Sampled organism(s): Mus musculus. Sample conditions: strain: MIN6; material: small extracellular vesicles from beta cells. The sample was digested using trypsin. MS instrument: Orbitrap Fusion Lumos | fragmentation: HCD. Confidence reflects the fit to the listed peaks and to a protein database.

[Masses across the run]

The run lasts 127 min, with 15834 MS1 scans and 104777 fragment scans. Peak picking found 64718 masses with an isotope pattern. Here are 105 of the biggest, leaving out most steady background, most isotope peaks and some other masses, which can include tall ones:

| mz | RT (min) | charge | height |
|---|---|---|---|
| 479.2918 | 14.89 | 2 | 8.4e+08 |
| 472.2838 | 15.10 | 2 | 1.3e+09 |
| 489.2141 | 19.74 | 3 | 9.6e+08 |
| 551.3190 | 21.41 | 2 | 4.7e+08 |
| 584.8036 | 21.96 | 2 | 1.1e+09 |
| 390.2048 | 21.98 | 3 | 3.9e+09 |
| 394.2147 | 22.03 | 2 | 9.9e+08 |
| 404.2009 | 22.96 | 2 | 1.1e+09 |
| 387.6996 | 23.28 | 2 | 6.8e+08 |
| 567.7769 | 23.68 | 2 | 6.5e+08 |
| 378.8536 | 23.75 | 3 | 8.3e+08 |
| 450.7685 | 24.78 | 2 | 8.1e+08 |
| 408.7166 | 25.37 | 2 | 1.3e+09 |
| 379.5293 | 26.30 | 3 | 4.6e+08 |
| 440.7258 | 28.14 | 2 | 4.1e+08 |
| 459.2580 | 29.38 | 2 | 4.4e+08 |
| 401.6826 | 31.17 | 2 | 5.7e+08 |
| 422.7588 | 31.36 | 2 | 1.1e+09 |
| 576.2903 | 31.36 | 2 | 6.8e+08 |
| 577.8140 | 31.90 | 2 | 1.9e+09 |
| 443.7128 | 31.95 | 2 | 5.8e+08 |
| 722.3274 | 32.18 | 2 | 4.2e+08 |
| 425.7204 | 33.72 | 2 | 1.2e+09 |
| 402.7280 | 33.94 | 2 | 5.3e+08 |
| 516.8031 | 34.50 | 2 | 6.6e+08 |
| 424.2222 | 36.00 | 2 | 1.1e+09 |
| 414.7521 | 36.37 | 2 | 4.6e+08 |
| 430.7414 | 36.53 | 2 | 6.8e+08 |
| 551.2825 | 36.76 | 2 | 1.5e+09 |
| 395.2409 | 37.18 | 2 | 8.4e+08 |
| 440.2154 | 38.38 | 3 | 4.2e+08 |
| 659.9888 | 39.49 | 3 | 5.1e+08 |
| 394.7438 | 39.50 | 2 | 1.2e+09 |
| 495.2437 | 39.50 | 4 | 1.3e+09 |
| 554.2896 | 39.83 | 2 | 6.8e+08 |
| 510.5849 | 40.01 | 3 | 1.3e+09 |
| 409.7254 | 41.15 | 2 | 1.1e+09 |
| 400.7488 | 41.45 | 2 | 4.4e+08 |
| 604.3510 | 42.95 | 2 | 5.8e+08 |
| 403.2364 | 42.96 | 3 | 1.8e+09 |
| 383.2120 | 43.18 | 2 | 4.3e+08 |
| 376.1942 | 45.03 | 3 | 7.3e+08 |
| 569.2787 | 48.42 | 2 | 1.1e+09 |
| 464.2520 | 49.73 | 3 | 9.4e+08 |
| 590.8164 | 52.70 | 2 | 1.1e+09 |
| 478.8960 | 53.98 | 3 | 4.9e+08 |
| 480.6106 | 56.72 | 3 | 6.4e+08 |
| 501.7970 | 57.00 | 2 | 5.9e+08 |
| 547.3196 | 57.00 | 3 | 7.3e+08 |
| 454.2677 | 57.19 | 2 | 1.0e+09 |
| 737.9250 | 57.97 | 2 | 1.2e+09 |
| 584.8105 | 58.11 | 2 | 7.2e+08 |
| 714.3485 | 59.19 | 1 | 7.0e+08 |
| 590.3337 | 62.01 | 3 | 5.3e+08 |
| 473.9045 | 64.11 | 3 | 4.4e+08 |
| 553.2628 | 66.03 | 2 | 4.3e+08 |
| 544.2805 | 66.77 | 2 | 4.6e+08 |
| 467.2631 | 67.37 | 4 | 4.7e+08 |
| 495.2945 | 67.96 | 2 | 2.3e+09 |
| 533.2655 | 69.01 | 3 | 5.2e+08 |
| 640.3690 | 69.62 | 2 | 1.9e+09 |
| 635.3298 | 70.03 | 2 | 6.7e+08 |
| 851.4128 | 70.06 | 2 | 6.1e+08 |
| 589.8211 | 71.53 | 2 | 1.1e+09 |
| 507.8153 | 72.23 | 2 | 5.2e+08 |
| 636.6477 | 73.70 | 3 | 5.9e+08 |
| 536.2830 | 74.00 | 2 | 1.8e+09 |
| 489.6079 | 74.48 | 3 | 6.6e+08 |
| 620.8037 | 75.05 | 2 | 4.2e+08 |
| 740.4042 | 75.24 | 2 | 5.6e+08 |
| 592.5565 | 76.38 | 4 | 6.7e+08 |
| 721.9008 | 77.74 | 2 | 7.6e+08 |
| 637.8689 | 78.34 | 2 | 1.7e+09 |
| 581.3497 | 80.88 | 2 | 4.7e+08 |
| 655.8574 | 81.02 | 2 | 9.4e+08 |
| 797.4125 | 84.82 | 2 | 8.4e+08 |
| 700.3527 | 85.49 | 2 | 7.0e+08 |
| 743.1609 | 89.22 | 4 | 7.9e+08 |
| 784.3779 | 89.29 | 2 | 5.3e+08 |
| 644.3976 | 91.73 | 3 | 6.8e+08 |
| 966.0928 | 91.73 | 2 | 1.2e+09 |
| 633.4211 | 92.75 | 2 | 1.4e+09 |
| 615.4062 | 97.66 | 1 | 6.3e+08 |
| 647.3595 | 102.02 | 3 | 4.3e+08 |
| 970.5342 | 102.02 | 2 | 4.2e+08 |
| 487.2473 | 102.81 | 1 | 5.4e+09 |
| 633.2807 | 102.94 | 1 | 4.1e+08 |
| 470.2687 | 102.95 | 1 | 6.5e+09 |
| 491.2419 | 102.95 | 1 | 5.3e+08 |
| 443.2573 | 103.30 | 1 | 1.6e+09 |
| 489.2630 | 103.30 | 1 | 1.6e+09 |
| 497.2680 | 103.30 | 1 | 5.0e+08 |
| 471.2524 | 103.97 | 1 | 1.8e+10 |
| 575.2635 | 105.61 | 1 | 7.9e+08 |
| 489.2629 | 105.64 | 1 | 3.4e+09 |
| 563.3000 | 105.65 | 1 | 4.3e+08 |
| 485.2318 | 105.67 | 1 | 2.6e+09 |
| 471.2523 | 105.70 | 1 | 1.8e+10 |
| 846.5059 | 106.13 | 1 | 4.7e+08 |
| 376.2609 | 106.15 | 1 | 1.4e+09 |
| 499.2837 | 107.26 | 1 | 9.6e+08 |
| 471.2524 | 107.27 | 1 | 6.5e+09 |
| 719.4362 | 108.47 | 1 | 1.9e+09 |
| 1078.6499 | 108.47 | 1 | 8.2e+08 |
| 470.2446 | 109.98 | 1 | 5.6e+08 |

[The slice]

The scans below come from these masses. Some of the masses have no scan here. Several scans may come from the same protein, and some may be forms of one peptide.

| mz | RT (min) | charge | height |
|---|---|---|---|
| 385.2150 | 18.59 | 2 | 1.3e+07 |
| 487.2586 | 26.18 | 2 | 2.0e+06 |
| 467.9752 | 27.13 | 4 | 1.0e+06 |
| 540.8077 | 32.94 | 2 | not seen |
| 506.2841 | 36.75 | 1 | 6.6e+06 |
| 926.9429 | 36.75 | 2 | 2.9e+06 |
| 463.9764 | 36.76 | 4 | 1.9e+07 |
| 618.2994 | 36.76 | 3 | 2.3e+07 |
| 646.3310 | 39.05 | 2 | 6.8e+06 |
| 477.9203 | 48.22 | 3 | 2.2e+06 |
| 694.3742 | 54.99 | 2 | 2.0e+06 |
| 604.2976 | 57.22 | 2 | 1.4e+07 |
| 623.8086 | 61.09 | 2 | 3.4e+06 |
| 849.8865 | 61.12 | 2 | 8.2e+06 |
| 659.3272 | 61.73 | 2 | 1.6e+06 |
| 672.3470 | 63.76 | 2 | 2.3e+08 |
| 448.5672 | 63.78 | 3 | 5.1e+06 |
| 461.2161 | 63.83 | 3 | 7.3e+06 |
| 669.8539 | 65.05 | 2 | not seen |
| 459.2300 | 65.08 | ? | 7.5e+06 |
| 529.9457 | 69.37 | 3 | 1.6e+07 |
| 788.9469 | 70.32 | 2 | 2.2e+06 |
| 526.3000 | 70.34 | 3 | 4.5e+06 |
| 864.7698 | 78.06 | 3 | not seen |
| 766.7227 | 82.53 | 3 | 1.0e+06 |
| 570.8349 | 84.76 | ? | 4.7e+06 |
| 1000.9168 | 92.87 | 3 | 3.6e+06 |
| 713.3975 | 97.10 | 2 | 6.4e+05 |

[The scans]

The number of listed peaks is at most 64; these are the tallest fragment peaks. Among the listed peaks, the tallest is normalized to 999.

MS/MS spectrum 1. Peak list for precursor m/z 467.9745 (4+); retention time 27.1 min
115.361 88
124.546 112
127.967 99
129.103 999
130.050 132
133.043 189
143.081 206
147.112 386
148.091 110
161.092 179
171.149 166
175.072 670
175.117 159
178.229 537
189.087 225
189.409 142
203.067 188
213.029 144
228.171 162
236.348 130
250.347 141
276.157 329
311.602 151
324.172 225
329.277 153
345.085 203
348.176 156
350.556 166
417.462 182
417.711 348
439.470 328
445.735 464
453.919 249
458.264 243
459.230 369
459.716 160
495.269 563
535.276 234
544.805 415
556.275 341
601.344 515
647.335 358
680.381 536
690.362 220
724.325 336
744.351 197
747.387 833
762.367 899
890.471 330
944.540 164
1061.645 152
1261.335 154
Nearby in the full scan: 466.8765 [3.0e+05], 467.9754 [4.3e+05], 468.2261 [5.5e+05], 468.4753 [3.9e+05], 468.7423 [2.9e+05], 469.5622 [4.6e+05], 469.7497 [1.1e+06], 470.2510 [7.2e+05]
Annotated peaks: 147.112 y1 +K, 276.157 y2 +E, 647.335 y6, 324.172 y6^2, 762.367 y7 +N[Deamidated], 890.471 y8 +K, 445.735 y8^2, 495.269 y9^2 +V, 544.805 y10^2 +V, 601.344 y11^2 +L, 680.381 y13^2 +GT, 453.919 y13^3, 556.275 y15^3 +C[Carbamidomethyl]M[Oxidation], 417.462 y15^4, 203.067 b2 +DS, 129.103 y1-18, 744.351 y7-18, 345.085 b3-18, 724.325 b14-17^2, 175.072 a2, 228.171 int. VK, 133.043 immonium C(cam), 417.711 y15^4 M+1
Peptide: DSC[Carbamidomethyl]M[Oxidation]GTLVVKN[Deamidated]GGKEEK - secure

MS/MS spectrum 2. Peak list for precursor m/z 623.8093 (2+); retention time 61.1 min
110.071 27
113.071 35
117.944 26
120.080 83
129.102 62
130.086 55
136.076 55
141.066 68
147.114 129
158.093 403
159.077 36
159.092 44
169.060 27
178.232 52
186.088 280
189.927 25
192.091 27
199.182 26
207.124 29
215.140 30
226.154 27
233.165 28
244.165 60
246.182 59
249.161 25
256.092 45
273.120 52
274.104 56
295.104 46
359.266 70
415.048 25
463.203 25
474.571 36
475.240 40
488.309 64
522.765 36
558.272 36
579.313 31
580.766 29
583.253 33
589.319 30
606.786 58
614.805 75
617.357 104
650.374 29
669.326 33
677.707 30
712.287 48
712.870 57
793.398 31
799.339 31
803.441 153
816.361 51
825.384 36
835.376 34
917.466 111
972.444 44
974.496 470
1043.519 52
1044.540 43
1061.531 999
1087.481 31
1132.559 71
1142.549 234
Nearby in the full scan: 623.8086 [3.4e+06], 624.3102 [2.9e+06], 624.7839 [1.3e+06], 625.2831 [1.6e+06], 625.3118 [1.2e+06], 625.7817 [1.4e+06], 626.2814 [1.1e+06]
Annotated peaks: 147.114 y1 +K, 246.182 y2 +V, 359.266 y3 +L, 488.309 y4 +E, 617.357 y5 +E, 917.466 y7 +NW, 974.496 y8 +G, 1061.531 y9 +S, 1132.559 y10 +A, 186.088 b2 +NA, 273.120 b3 +S, 129.102 y1-18, 130.086 y1-17, 1043.519 y9-18, 558.272 y10-17^2, 169.060 b2-17, 256.092 b3-17, 158.093 a2, 614.805 precursor-18^2, 141.066 int. AS-18, 159.077 int. AS, 159.092 immonium W
Peptide: NASGNWEELVK - secure
From: Clathrin heavy chain 1 (Cltc, Q68FD5)

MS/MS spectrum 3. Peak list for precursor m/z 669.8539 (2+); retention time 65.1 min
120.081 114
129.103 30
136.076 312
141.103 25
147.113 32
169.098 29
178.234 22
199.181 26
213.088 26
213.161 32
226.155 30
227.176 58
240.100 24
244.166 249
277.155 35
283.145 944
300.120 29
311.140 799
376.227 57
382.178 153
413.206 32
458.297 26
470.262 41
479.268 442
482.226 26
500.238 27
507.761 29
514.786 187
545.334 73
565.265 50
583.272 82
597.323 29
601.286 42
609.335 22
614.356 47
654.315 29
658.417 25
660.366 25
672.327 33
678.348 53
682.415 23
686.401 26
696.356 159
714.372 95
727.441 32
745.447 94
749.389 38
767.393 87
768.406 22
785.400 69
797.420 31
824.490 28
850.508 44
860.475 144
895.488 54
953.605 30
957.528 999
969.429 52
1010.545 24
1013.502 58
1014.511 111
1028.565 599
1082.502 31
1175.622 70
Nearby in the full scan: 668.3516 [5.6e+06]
Annotated peaks: 147.113 y1 +K, 244.166 y2 +P, 458.297 y4 +TI, 545.334 y5 +S, 658.417 y6 +L, 745.447 y7 +S, 860.475 y8 +D, 957.528 y9 +P, 479.268 y9^2, 1028.565 y10 +A, 514.786 y10^2, 311.140 b2 +YF, 382.178 b3 +A, 129.103 y1-18, 226.155 y2-18, 727.441 y7-18, 470.262 y9-18^2, 283.145 a2, 141.103 int. AP-28, 169.098 int. AP, 213.088 int. PD, 300.120 int. PDS, 413.206 int. PDSL, 500.238 int. PDSLS, 601.286 int. PDSLST, 120.081 immonium F, 136.076 immonium Y
Peptide: YFAPDSLSTIPK - secure

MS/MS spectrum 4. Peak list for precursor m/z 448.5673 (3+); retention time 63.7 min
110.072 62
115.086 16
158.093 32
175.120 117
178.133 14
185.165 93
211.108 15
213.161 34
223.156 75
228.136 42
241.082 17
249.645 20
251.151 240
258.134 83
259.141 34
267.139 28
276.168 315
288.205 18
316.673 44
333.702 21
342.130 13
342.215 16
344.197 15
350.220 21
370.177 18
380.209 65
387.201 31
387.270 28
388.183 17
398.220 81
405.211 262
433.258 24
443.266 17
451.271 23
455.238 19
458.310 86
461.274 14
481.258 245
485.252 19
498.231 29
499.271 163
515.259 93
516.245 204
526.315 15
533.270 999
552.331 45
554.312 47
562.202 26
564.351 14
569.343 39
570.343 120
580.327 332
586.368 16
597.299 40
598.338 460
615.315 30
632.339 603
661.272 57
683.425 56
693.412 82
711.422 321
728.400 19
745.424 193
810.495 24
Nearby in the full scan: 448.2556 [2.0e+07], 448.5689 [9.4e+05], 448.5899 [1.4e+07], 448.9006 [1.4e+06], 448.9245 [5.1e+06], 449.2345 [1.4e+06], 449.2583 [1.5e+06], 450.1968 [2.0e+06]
Annotated peaks: 175.120 y1 +R, 288.205 y2 +L, 387.270 y3 +V, 458.310 y4 +A, 586.368 y5 +Q, 683.425 y6 +P, 342.215 y6^2, 661.272 b6, 158.093 y1-17, 569.343 y5-17, 333.702 y6-17^2
Peptide: VPMMSDPQAVLR - probable
Likely interfering peptide: HLFTVLVQETR/3 at m/z 448.26, with 251.151 b2, 276.168 y2, 398.220 b3, 405.211 y3, 499.271 b4, 533.270 y4, 598.338 b5, 632.339 y5, 711.422 b6, 745.424 y6, 810.495 b7

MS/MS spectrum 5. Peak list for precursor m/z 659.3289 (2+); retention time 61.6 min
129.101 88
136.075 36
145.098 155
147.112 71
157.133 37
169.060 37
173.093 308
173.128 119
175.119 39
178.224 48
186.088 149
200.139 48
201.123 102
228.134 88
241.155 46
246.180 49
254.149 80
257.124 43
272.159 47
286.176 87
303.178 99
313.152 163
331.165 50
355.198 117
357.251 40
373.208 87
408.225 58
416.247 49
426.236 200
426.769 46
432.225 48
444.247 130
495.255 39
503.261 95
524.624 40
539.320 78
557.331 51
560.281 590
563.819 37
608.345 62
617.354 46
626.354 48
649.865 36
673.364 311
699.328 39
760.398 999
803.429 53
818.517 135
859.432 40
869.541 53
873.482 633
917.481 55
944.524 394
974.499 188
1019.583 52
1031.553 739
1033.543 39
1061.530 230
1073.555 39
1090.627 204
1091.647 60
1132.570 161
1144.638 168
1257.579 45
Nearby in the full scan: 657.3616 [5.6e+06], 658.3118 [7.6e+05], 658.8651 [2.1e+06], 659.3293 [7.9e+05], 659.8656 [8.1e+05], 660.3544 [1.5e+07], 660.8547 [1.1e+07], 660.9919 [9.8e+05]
Compared with scan 2, this peptide measures about 71.04 Da heavier. Shared peaks include scan 2's y1, y2, y5, y7, y8, y9 and y10. Moved by the same mass: scan 2's b2 to 257.124 (b3 here).
Annotated peaks: 147.112 y1 +K, 246.180 y2 +V, 617.354 y5 +EEL, 803.429 y6 +W, 917.481 y7 +N, 974.499 y8 +G, 1061.530 y9 +S, 1132.570 y10 +A, 186.088 b2 +AN, 257.124 b3 +A, 129.101 y1-18, 169.060 b2-17
Peptide: ANASGNWEELVK - probable
From: Clathrin heavy chain 1 (Cltc, Q68FD5)

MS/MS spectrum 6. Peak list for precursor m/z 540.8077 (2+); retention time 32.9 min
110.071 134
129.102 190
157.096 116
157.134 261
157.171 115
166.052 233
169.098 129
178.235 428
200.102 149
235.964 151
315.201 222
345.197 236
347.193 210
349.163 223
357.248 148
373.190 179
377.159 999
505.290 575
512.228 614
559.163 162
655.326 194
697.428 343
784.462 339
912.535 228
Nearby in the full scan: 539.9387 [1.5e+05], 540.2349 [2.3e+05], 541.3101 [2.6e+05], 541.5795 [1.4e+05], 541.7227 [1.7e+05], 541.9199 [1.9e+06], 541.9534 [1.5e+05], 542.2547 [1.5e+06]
Annotated peaks: 315.201 y3 +PAK, 697.428 y7, 784.462 y8 +S, 505.290 y10^2 +PQ, 169.098 b2 +AP, 129.102 y1-18
Peptide: APQSPTLAPAK - probable
From: Coxsackievirus and adenovirus receptor homolog (Cxadr, P97792)

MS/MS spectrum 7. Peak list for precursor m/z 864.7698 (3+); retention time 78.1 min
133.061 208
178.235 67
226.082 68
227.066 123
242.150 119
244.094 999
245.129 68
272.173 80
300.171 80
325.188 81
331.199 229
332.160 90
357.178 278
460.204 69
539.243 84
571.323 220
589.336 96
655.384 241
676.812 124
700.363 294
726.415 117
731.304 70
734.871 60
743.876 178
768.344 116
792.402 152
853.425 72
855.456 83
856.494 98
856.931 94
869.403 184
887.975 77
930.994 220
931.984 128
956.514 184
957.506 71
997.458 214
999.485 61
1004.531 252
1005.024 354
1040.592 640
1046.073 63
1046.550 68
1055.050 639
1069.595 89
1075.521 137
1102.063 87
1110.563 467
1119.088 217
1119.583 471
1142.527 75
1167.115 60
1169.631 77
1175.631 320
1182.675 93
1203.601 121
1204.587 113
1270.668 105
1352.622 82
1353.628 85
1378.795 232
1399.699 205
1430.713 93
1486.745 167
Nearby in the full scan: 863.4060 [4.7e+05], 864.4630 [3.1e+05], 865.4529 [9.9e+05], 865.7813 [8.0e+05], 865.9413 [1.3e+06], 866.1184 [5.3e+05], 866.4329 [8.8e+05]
Annotated peaks: none
Peptide: unidentified
Part of the spectrum fits: DQLQTFSEEHPVLLTEAPLNPSK/3 at m/z 865.11, with 244.094 b2, 331.199 y3, 357.178 b3, 726.415 y7, 855.456 y8, 1069.595 y10, 1182.675 y11, 1378.795 y13

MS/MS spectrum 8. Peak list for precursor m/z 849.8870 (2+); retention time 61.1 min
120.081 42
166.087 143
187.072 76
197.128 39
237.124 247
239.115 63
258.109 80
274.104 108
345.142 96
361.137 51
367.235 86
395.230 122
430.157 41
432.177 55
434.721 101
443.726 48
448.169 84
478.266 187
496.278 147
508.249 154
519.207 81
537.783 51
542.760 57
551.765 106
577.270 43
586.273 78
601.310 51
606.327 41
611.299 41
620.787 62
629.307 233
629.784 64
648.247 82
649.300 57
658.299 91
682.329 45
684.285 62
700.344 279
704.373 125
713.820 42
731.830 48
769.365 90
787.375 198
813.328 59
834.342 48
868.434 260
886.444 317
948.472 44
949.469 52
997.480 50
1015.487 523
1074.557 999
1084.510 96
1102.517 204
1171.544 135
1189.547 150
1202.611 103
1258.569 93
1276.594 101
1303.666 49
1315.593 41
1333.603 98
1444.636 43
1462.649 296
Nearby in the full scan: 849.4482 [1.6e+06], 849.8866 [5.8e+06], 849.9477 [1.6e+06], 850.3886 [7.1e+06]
Annotated peaks: 166.087 y1 +F, 237.124 y2 +A, 684.285 y7, 813.328 y8 +E, 239.115 b2 +HT, 629.307 b6, 700.344 b7 +A, 787.375 b8 +S, 886.444 b9 +V, 443.726 b9^2, 1015.487 b10 +E, 508.249 b10^2, 1102.517 b11 +S, 551.765 b11^2, 1189.547 b12 +S, 1276.594 b13 +S, 1333.603 b14 +G, 1462.649 b15 +E, 731.830 b15^2, 611.299 b6-18, 682.329 b7-18, 769.365 b8-18, 868.434 b9-18, 434.721 b9-18^2, 997.480 b10-18, 1084.510 b11-18, 542.760 b11-18^2, 1171.544 b12-18, 586.273 b12-18^2, 1258.569 b13-18, 1315.593 b14-18, 658.299 b14-18^2, 1444.636 b15-18, 601.310 a6, 187.072 int. GE, 258.109 int. GEA, 274.104 int. SGE, 345.142 int. SGEA, 361.137 int. SSGE, 120.081 immonium F
Peptide: HTFSGVASVESSSGEAF - secure

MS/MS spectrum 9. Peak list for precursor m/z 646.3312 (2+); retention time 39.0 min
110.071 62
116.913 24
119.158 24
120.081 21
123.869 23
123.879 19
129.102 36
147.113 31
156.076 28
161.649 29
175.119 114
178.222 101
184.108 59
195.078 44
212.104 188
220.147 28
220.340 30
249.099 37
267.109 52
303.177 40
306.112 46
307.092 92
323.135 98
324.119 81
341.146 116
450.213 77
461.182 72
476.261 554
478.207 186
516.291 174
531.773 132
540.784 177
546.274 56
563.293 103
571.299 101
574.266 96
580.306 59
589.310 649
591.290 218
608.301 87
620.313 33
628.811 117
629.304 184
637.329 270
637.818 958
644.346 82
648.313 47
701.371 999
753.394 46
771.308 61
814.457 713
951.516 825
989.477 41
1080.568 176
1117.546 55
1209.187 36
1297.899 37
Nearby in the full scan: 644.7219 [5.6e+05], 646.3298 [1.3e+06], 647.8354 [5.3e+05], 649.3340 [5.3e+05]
Annotated peaks: 175.119 y1 +R, 303.177 y2 +Q, 516.291 y5 +GGV, 644.346 y6 +Q, 701.371 y7 +G, 814.457 y8 +L, 951.516 y9 +H, 476.261 y9^2, 1080.568 y10 +E, 540.784 y10^2, 589.310 y11^2 +P, 212.104 b2 +NP, 341.146 b3 +E, 478.207 b4 +H, 591.290 b5 +L, 648.313 b6 +G, 989.477 b10, 1117.546 b11 +Q, 531.773 y10-18^2, 580.306 y11-18^2, 195.078 b2-17, 323.135 b3-18, 324.119 b3-17, 461.182 b4-17, 574.266 b5-17, 184.108 a2, 450.213 a4, 563.293 a5, 620.313 a6, 637.329 precursor-18^2, 637.818 precursor-17^2, 249.099 int. EH-18, 267.109 int. EH, 110.071 immonium H
Peptide: NPEHLGQGGVQR - secure

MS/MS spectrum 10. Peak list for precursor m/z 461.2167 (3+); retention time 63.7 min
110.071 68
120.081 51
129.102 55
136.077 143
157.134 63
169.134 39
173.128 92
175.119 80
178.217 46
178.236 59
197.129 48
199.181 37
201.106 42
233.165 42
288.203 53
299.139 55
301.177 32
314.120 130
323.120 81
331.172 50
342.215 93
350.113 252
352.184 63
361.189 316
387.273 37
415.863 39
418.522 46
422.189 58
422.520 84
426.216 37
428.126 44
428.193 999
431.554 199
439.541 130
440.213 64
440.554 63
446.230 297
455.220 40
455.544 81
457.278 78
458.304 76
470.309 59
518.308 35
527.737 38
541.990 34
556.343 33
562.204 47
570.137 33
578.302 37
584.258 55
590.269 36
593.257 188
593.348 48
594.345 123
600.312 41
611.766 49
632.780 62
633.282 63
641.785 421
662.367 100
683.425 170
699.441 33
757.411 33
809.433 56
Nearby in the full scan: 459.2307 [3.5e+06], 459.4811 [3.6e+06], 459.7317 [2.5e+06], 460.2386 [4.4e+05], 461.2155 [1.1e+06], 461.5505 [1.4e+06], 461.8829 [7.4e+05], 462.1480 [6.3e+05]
Compared with scan 4, the neutral mass is about 37.95 Da heavier. Shared peaks include scan 4's y1, y2, y3, y4, y6 and y6^2.
Annotated peaks: 175.119 y1 +R, 288.203 y2 +L, 387.273 y3 +V, 458.304 y4 +A, 683.425 y6 +PQ, 342.215 y6^2, 527.737 y9^2 +MSD[Cation:Ca], 593.257 y10^2 +M, 641.785 y11^2 +P, 428.193 y11^3, 197.129 b2 +VP, 584.258 y10-18^2, 632.780 y11-18^2, 169.134 a2, 455.544 precursor-17^3, 633.282 y11-18^2 M+1
Peptide: VPMMSDPQAVLR + a calcium ion in place of two protons (+37.947 Da) (site open) - probable

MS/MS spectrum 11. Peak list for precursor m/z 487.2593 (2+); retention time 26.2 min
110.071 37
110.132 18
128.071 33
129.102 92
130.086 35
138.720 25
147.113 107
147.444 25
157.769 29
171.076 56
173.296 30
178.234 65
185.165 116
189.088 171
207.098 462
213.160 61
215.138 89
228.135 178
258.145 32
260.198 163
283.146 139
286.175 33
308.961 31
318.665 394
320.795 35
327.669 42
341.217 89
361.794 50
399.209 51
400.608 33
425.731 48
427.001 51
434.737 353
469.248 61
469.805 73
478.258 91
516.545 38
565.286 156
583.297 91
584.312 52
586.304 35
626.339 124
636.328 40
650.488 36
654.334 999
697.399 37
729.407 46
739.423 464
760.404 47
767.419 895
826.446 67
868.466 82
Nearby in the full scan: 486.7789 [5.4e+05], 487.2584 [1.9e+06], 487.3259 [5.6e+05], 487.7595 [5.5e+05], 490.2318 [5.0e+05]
Annotated peaks: 207.098 y2 +TS, 478.258 y5 +SAI, 399.209 b5, 583.297 b7 +PS, 654.334 b8 +A, 327.669 b8^2, 767.419 b9 +I, 868.466 b10 +T, 434.737 b10^2, 189.088 y2-18, 565.286 b7-18, 283.146 b7-18^2, 636.328 b8-18, 318.665 b8-18^2, 425.731 b10-18^2, 626.339 a8, 739.423 a9, 215.138 int. IT, 286.175 int. AIT
Peptide: RGGAGPSAITS - secure
From: Phospholipid scramblase 3 (Plscr3, Q9JIZ9)

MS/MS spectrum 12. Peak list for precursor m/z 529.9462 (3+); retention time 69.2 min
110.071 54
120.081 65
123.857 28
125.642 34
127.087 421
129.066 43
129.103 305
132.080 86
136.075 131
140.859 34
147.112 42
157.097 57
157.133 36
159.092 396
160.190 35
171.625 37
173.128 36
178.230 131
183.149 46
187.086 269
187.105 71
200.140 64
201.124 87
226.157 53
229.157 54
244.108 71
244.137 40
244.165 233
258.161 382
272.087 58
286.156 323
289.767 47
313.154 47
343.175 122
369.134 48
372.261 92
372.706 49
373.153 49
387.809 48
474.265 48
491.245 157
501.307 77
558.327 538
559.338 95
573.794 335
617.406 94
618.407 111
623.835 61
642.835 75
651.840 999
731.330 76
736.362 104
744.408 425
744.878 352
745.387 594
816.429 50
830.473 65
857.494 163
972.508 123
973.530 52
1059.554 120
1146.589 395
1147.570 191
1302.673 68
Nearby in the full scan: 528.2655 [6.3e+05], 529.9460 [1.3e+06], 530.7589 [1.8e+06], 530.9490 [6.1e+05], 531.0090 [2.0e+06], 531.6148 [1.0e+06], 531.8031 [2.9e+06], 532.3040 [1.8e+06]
Annotated peaks: 147.112 y1 +K, 244.165 y2 +P, 372.261 y3 +K, 501.307 y4 +E, 558.327 y5 +G, 744.408 y6 +W, 372.706 y6^2, 857.494 y7 +L, 972.508 y8 +D, 1059.554 y9 +S, 1146.589 y10 +S, 573.794 y10^2, 1302.673 y12 +GV, 651.840 y12^2, 744.878 y13^2 +W, 286.156 b2 +VW, 343.175 b3 +G, 731.330 b7, 129.103 y1-18, 226.157 y2-18, 642.835 y12-18^2, 736.362 y13-17^2, 258.161 a2, 157.097 int. GV, 244.108 int. WG, 373.153 int. WGE, 159.092 immonium W
Peptide: VWGVSSDLWGEKPK - secure

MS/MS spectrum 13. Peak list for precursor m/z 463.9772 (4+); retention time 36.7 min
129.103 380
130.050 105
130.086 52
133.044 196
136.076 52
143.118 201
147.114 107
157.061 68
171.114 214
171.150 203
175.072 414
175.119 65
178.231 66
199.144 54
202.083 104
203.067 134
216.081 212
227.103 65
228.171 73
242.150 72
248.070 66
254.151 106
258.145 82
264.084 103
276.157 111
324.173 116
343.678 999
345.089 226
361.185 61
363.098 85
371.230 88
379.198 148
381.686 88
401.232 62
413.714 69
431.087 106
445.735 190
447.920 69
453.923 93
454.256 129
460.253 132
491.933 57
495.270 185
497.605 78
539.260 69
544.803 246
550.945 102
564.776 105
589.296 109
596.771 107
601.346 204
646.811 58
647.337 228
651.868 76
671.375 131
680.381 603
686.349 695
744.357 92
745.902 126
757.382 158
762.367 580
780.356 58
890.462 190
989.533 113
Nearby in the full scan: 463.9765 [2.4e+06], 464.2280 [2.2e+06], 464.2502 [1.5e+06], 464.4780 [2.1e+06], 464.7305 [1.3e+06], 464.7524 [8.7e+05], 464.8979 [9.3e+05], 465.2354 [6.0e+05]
Relative to scan 1, this peptide measures about 15.99 Da lighter. Shared peaks include scan 1's y7, y8, y8^2, y9^2, y10^2, y11^2, y13^2 and y13^3. Shifted by that mass, divided by the ion's charge: that scan's y15^3 to 550.945.
Annotated peaks: 147.114 y1 +K, 276.157 y2 +E, 647.337 y6, 324.173 y6^2, 762.367 y7 +N[Deamidated], 381.686 y7^2, 890.462 y8 +K, 445.735 y8^2, 989.533 y9 +V, 495.270 y9^2, 544.803 y10^2 +V, 601.346 y11^2 +L, 401.232 y11^3, 651.868 y12^2 +T, 680.381 y13^2 +G, 453.923 y13^3, 745.902 y14^2 +M, 497.605 y14^3, 550.945 y15^3 +C[Carbamidomethyl], 203.067 b2 +DS, 363.098 b3 +C[Carbamidomethyl], 129.103 y1-18, 130.086 y1-17, 258.145 y2-18, 744.357 y7-18, 671.375 y13-18^2, 345.089 b3-18, 175.072 a2, 171.150 int. VV-28, 199.144 int. VV, 228.171 int. VK, 248.070 int. SC[Carbamidomethyl], 371.230 int. GTLV, 133.044 immonium C(cam), 454.256 y13^3 M+1
Peptide: DSC[Carbamidomethyl]MGTLVVKN[Deamidated]GGKEEK - secure

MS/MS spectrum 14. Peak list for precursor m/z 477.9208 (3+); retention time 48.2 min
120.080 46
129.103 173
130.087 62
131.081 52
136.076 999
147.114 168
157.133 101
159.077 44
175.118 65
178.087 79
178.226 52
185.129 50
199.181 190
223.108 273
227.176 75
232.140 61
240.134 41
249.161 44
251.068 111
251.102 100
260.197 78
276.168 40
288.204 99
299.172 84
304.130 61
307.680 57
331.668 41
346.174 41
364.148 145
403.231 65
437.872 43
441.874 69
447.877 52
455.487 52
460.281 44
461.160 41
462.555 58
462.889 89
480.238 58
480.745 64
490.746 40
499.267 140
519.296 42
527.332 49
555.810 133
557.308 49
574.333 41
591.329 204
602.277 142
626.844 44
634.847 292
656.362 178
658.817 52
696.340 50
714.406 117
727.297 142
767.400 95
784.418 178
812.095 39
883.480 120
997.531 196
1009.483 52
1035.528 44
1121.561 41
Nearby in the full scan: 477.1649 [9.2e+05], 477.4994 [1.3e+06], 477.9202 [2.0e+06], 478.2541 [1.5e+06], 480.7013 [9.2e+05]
Annotated peaks: 147.114 y1 +K, 260.197 y2 +L, 519.296 y4 +QM, 656.362 y5 +H, 784.418 y6 +Q, 883.480 y7 +V, 997.531 y8 +N, 499.267 y8^2, 555.810 y9^2 +L, 591.329 y10^2 +A, 634.847 y11^2 +S, 251.102 b2 +YS, 129.103 y1-18, 130.087 y1-17, 767.400 y6-17, 490.746 y8-17^2, 304.130 b3-18, 223.108 a2, 131.081 int. SA-28, 157.133 int. AL-28, 159.077 int. SA, 185.129 int. AL, 299.172 int. ALN, 136.076 immonium Y
Peptide: YSALNVQHQMLK - secure
From: Golgi integral membrane protein 4 (Golim4, Q8BXA1)

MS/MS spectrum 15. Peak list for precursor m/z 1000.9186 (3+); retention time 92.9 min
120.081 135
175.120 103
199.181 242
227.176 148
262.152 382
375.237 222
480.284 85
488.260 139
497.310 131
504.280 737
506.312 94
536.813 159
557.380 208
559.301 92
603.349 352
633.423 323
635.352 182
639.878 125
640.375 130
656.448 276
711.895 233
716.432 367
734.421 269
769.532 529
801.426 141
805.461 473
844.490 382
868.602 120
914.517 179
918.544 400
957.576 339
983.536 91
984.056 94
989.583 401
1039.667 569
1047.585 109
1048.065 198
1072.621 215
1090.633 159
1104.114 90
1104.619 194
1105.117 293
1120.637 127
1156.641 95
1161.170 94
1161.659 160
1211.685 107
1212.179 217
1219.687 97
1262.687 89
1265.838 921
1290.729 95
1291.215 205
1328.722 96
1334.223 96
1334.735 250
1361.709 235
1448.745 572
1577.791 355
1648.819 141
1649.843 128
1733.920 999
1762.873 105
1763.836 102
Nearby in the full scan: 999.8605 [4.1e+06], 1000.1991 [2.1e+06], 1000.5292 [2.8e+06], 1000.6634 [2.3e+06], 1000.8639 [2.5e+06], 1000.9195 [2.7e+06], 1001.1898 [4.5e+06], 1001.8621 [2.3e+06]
Annotated peaks: none
Peptide: none found

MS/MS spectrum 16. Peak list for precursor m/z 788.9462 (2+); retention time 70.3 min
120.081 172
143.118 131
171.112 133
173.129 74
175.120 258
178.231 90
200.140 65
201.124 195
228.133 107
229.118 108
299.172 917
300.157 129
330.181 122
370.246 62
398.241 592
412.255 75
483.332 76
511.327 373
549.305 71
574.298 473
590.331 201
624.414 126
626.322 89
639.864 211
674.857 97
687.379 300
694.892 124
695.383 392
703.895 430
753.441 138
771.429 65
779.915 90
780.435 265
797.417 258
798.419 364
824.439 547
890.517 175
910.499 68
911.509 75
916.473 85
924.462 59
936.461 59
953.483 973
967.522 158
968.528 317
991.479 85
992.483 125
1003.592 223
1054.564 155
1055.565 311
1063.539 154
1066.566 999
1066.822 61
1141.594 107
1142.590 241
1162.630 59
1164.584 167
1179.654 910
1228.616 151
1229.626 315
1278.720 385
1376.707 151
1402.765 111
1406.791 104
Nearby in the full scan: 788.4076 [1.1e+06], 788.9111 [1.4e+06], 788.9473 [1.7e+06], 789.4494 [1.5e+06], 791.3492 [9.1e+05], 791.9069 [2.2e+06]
Annotated peaks: 175.120 y1 +R, 574.298 y5, 687.379 y6 +I, 824.439 y7 +H, 953.483 y8 +E, 1066.566 y9 +I, 1179.654 y10 +L, 590.331 y10^2, 1278.720 y11 +V, 639.864 y11^2, 1406.791 y12 +Q, 703.895 y12^2, 171.112 b2 +AV, 299.172 b3 +Q, 398.241 b4 +V, 511.327 b5 +L, 624.414 b6 +I, 890.517 b8 +EH, 1003.592 b9 +I, 1402.765 b13, 936.461 y8-17, 1162.630 y10-17, 694.892 y12-18^2, 695.383 y12-17^2, 143.118 a2, 370.246 a4, 483.332 a5, 780.435 precursor-17^2, 200.140 int. VQ-28, 201.124 int. LD-28, 228.133 int. VQ, 229.118 int. LD
Peptide: AVQVLIEHIGNLDR - secure
From: Clathrin heavy chain 1 (Cltc, Q68FD5)

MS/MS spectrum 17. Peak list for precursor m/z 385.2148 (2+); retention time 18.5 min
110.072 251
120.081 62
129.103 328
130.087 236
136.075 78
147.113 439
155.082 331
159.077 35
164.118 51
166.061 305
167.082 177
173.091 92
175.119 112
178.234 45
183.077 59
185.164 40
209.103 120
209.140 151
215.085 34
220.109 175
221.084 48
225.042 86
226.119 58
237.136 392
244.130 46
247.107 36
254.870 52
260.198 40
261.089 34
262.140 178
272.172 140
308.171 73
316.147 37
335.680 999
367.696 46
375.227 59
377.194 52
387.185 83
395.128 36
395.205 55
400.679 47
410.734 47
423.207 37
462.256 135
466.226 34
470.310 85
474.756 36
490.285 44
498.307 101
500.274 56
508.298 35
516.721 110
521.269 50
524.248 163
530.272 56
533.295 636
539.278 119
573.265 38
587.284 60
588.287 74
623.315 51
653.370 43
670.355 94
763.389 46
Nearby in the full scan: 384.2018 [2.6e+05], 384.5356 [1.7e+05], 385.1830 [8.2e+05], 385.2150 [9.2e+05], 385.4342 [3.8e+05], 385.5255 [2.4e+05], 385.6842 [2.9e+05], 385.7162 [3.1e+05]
Annotated peaks: 147.113 y1 +K, 262.140 y2 +D, 375.227 y3 +L, 462.256 y4 +S, 533.295 y5 +A, 670.355 y6 +H, 335.680 y6^2, 237.136 b2 +VH, 308.171 b3 +A, 395.205 b4 +S, 508.298 b5 +L, 623.315 b6 +D, 129.103 y1-18, 130.087 y1-17, 244.130 y2-18, 377.194 b4-18, 490.285 b5-18, 209.140 a2, 159.077 int. AS, 209.103 int. HA, 110.072 immonium H
Peptide: VHASLDK - secure

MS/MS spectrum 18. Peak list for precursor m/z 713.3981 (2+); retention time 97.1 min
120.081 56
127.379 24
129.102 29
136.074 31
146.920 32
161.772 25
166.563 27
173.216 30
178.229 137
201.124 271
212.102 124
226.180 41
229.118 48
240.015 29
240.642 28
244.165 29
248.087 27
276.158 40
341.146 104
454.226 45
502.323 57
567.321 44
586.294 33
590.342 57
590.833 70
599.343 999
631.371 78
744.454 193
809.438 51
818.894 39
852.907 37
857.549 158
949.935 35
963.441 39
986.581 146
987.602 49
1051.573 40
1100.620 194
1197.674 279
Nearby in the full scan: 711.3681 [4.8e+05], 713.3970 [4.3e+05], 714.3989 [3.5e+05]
Annotated peaks: 276.158 y2 +EK, 502.323 y4 +LL, 631.371 y5 +E, 744.454 y6 +I, 857.549 y7 +L, 986.581 y8 +E, 1100.620 y9 +N, 1197.674 y10 +P, 599.343 y10^2, 229.118 b2 +DL, 129.102 y1-18, 590.342 y10-18^2, 590.833 y10-17^2, 201.124 a2, 212.102 int. PN, 341.146 int. PNE
Peptide: DLPNELIELLEK - secure
From: Clathrin heavy chain 1 (Cltc, Q68FD5)

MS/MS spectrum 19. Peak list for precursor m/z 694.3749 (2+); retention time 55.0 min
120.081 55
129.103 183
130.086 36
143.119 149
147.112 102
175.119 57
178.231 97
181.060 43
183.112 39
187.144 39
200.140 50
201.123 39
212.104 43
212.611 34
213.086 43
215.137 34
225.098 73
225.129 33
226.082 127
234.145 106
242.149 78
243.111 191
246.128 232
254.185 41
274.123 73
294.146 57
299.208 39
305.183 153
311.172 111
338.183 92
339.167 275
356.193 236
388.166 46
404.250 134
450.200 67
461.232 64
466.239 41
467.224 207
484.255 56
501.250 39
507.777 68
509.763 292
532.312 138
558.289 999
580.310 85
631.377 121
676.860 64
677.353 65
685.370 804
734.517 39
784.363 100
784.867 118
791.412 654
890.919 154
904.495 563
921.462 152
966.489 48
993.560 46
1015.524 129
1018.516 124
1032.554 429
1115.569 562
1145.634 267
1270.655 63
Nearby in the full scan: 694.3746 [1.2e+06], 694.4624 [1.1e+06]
Annotated peaks: 147.112 y1 +K, 234.145 y2 +S, 305.183 y3 +A, 404.250 y4 +V, 532.312 y5 +Q, 631.377 y6 +V, 791.412 y7 +C[Carbamidomethyl], 904.495 y8 +I, 1032.554 y9 +Q, 1145.634 y10 +L, 243.111 b2 +QN, 356.193 b3 +L, 484.255 b4 +Q, 129.103 y1-18, 130.086 y1-17, 1015.524 y9-17, 507.777 y9-18^2, 225.098 b2-18, 226.082 b2-17, 338.183 b3-18, 339.167 b3-17, 466.239 b4-18, 467.224 b4-17, 580.310 b5-17, 966.489 b8-18, 685.370 precursor-18^2, 242.149 int. LQ, 246.128 int. IC[Carbamidomethyl]-28, 274.123 int. IC[Carbamidomethyl], 388.166 int. C[Carbamidomethyl]VQ, 501.250 int. QIC[Carbamidomethyl]V
Peptide: QNLQIC[Carbamidomethyl]VQVASK - secure
From: Clathrin heavy chain 1 (Cltc, Q68FD5)

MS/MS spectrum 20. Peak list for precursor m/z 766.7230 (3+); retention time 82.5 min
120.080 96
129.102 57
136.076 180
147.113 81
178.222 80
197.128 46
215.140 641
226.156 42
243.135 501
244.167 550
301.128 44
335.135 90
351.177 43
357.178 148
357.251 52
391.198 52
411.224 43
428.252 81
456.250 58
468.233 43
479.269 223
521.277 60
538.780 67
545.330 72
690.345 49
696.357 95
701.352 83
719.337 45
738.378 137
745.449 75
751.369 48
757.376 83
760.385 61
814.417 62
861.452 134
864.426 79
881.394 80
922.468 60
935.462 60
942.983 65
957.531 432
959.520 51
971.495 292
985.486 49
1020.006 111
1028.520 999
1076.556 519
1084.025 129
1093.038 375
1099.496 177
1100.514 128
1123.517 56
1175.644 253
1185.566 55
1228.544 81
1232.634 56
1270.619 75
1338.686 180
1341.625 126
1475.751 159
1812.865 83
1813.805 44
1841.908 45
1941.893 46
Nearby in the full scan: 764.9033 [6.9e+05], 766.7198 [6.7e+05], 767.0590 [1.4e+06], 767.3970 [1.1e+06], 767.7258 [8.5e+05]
Against scan 3, this peptide measures about 959.45 Da heavier. Recurring here: that scan's y1, y2, y5, y7, y9 and y9^2. Shifted by that mass: scan 3's b3 to 1341.625 (b11 here).
Annotated peaks: 147.113 y1 +K, 244.167 y2 +P, 357.251 y3 +I, 545.330 y5 +ST, 745.449 y7 +SL, 957.531 y9 +PD, 479.269 y9^2, 1175.644 y11 +FA, 1338.686 y12 +Y, 1475.751 y13 +H, 738.378 y13^2, 861.452 y15^2 +FV, 942.983 y16^2 +Y, 971.495 y17^2 +G, 1028.520 y18^2 +N, 1093.038 y19^2 +E, 243.135 b2 +IE, 357.178 b3 +N, 1123.517 b9, 1341.625 b11 +FA, 1941.893 b17, 129.102 y1-18, 226.156 y2-18, 1020.006 y18-17^2, 1084.025 y19-18^2, 215.140 a2, 301.128 int. HY, 335.135 int. NGY, 120.080 immonium F, 136.076 immonium Y
Peptide: IENGYFVHYFAPDSLSTIPK - secure

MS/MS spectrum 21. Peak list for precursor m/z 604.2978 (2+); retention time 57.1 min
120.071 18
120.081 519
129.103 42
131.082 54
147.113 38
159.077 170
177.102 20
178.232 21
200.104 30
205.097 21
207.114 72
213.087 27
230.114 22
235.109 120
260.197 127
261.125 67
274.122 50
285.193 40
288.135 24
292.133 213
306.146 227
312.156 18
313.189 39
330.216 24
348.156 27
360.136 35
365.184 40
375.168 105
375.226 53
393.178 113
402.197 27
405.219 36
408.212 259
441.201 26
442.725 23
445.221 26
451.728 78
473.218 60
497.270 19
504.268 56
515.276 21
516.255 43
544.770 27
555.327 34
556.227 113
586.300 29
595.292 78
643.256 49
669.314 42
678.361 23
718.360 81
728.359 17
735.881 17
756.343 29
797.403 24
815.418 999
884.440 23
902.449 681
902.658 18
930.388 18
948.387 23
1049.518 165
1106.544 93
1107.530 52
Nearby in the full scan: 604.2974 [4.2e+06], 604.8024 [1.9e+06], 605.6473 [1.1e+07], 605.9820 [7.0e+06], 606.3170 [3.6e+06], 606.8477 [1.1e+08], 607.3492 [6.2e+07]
Annotated peaks: 147.113 y1 +K, 260.197 y2 +L, 375.226 y3 +D, 504.268 y4 +E, 718.360 y6 +DV, 815.418 y7 +P, 408.212 y7^2, 902.449 y8 +S, 451.728 y8^2, 1049.518 y9 +F, 1106.544 y10 +G, 159.077 b2 +TG, 306.146 b3 +F, 393.178 b4 +S, 129.103 y1-18, 797.403 y7-18, 884.440 y8-18, 442.725 y8-18^2, 516.255 y9-18^2, 544.770 y10-18^2, 288.135 b3-18, 375.168 b4-18, 930.388 b9-18, 131.082 a2, 365.184 a4, 595.292 precursor-18^2, 177.102 int. GF-28, 205.097 int. GF, 207.114 int. FS-28, 213.087 int. PD, 235.109 int. FS, 274.122 int. GFS-18, 292.133 int. GFS, 312.156 int. PDV, 441.201 int. PDVE, 556.227 int. PDVED, 669.314 int. PDVEDL, 120.081 immonium F
Peptide: TGFSPDVEDLK - secure

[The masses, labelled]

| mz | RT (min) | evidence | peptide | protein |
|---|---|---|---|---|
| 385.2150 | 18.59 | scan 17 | VHASLDK | - |
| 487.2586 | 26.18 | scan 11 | RGGAGPSAITS | Plscr3 |
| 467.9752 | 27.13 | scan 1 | DSC[Carbamidomethyl]M[Oxidation]GTLVVKN[Deamidated]GGKEEK | - |
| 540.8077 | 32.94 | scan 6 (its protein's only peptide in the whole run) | APQSPTLAPAK | Cxadr (rests on one peptide) |
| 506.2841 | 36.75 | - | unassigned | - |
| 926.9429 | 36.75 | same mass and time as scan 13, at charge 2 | DSC[Carbamidomethyl]MGTLVVKN[Deamidated]GGKEEK | - |
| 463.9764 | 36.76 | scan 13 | DSC[Carbamidomethyl]MGTLVVKN[Deamidated]GGKEEK | - |
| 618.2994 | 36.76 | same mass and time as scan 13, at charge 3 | DSC[Carbamidomethyl]MGTLVVKN[Deamidated]GGKEEK | - |
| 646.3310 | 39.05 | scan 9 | NPEHLGQGGVQR | - |
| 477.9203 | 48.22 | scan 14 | YSALNVQHQMLK | Golim4 |
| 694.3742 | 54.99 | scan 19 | QNLQIC[Carbamidomethyl]VQVASK | Cltc |
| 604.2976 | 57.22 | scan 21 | TGFSPDVEDLK | - |
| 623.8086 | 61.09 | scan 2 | NASGNWEELVK | Cltc |
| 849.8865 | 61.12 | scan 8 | HTFSGVASVESSSGEAF | - |
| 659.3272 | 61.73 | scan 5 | ANASGNWEELVK | Cltc |
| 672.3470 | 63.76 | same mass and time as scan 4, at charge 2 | VPMMSDPQAVLR | - |
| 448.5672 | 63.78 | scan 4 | VPMMSDPQAVLR | - |
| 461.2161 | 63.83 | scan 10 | VPMMSDPQAVLR, carrying a calcium ion in place of two protons (+37.947 Da) at an undetermined site | - |
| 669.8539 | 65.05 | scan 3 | YFAPDSLSTIPK | - |
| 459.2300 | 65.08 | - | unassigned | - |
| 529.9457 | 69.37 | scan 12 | VWGVSSDLWGEKPK | - |
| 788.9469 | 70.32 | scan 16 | AVQVLIEHIGNLDR | Cltc |
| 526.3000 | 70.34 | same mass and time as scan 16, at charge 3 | AVQVLIEHIGNLDR | Cltc |
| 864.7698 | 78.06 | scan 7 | unassigned | - |
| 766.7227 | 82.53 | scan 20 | IENGYFVHYFAPDSLSTIPK | - |
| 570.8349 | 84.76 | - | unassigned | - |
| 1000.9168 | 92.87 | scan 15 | unassigned | - |
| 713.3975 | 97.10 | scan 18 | DLPNELIELLEK | Cltc |

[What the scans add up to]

- Scans 2, 5, 16, 18 and 19: 5 peptides of Clathrin heavy chain 1 (Cltc, Q68FD5). These scans cover residues 677-688, 999-1010, 1081-1094 and 1144-1155 of its 1675 residues.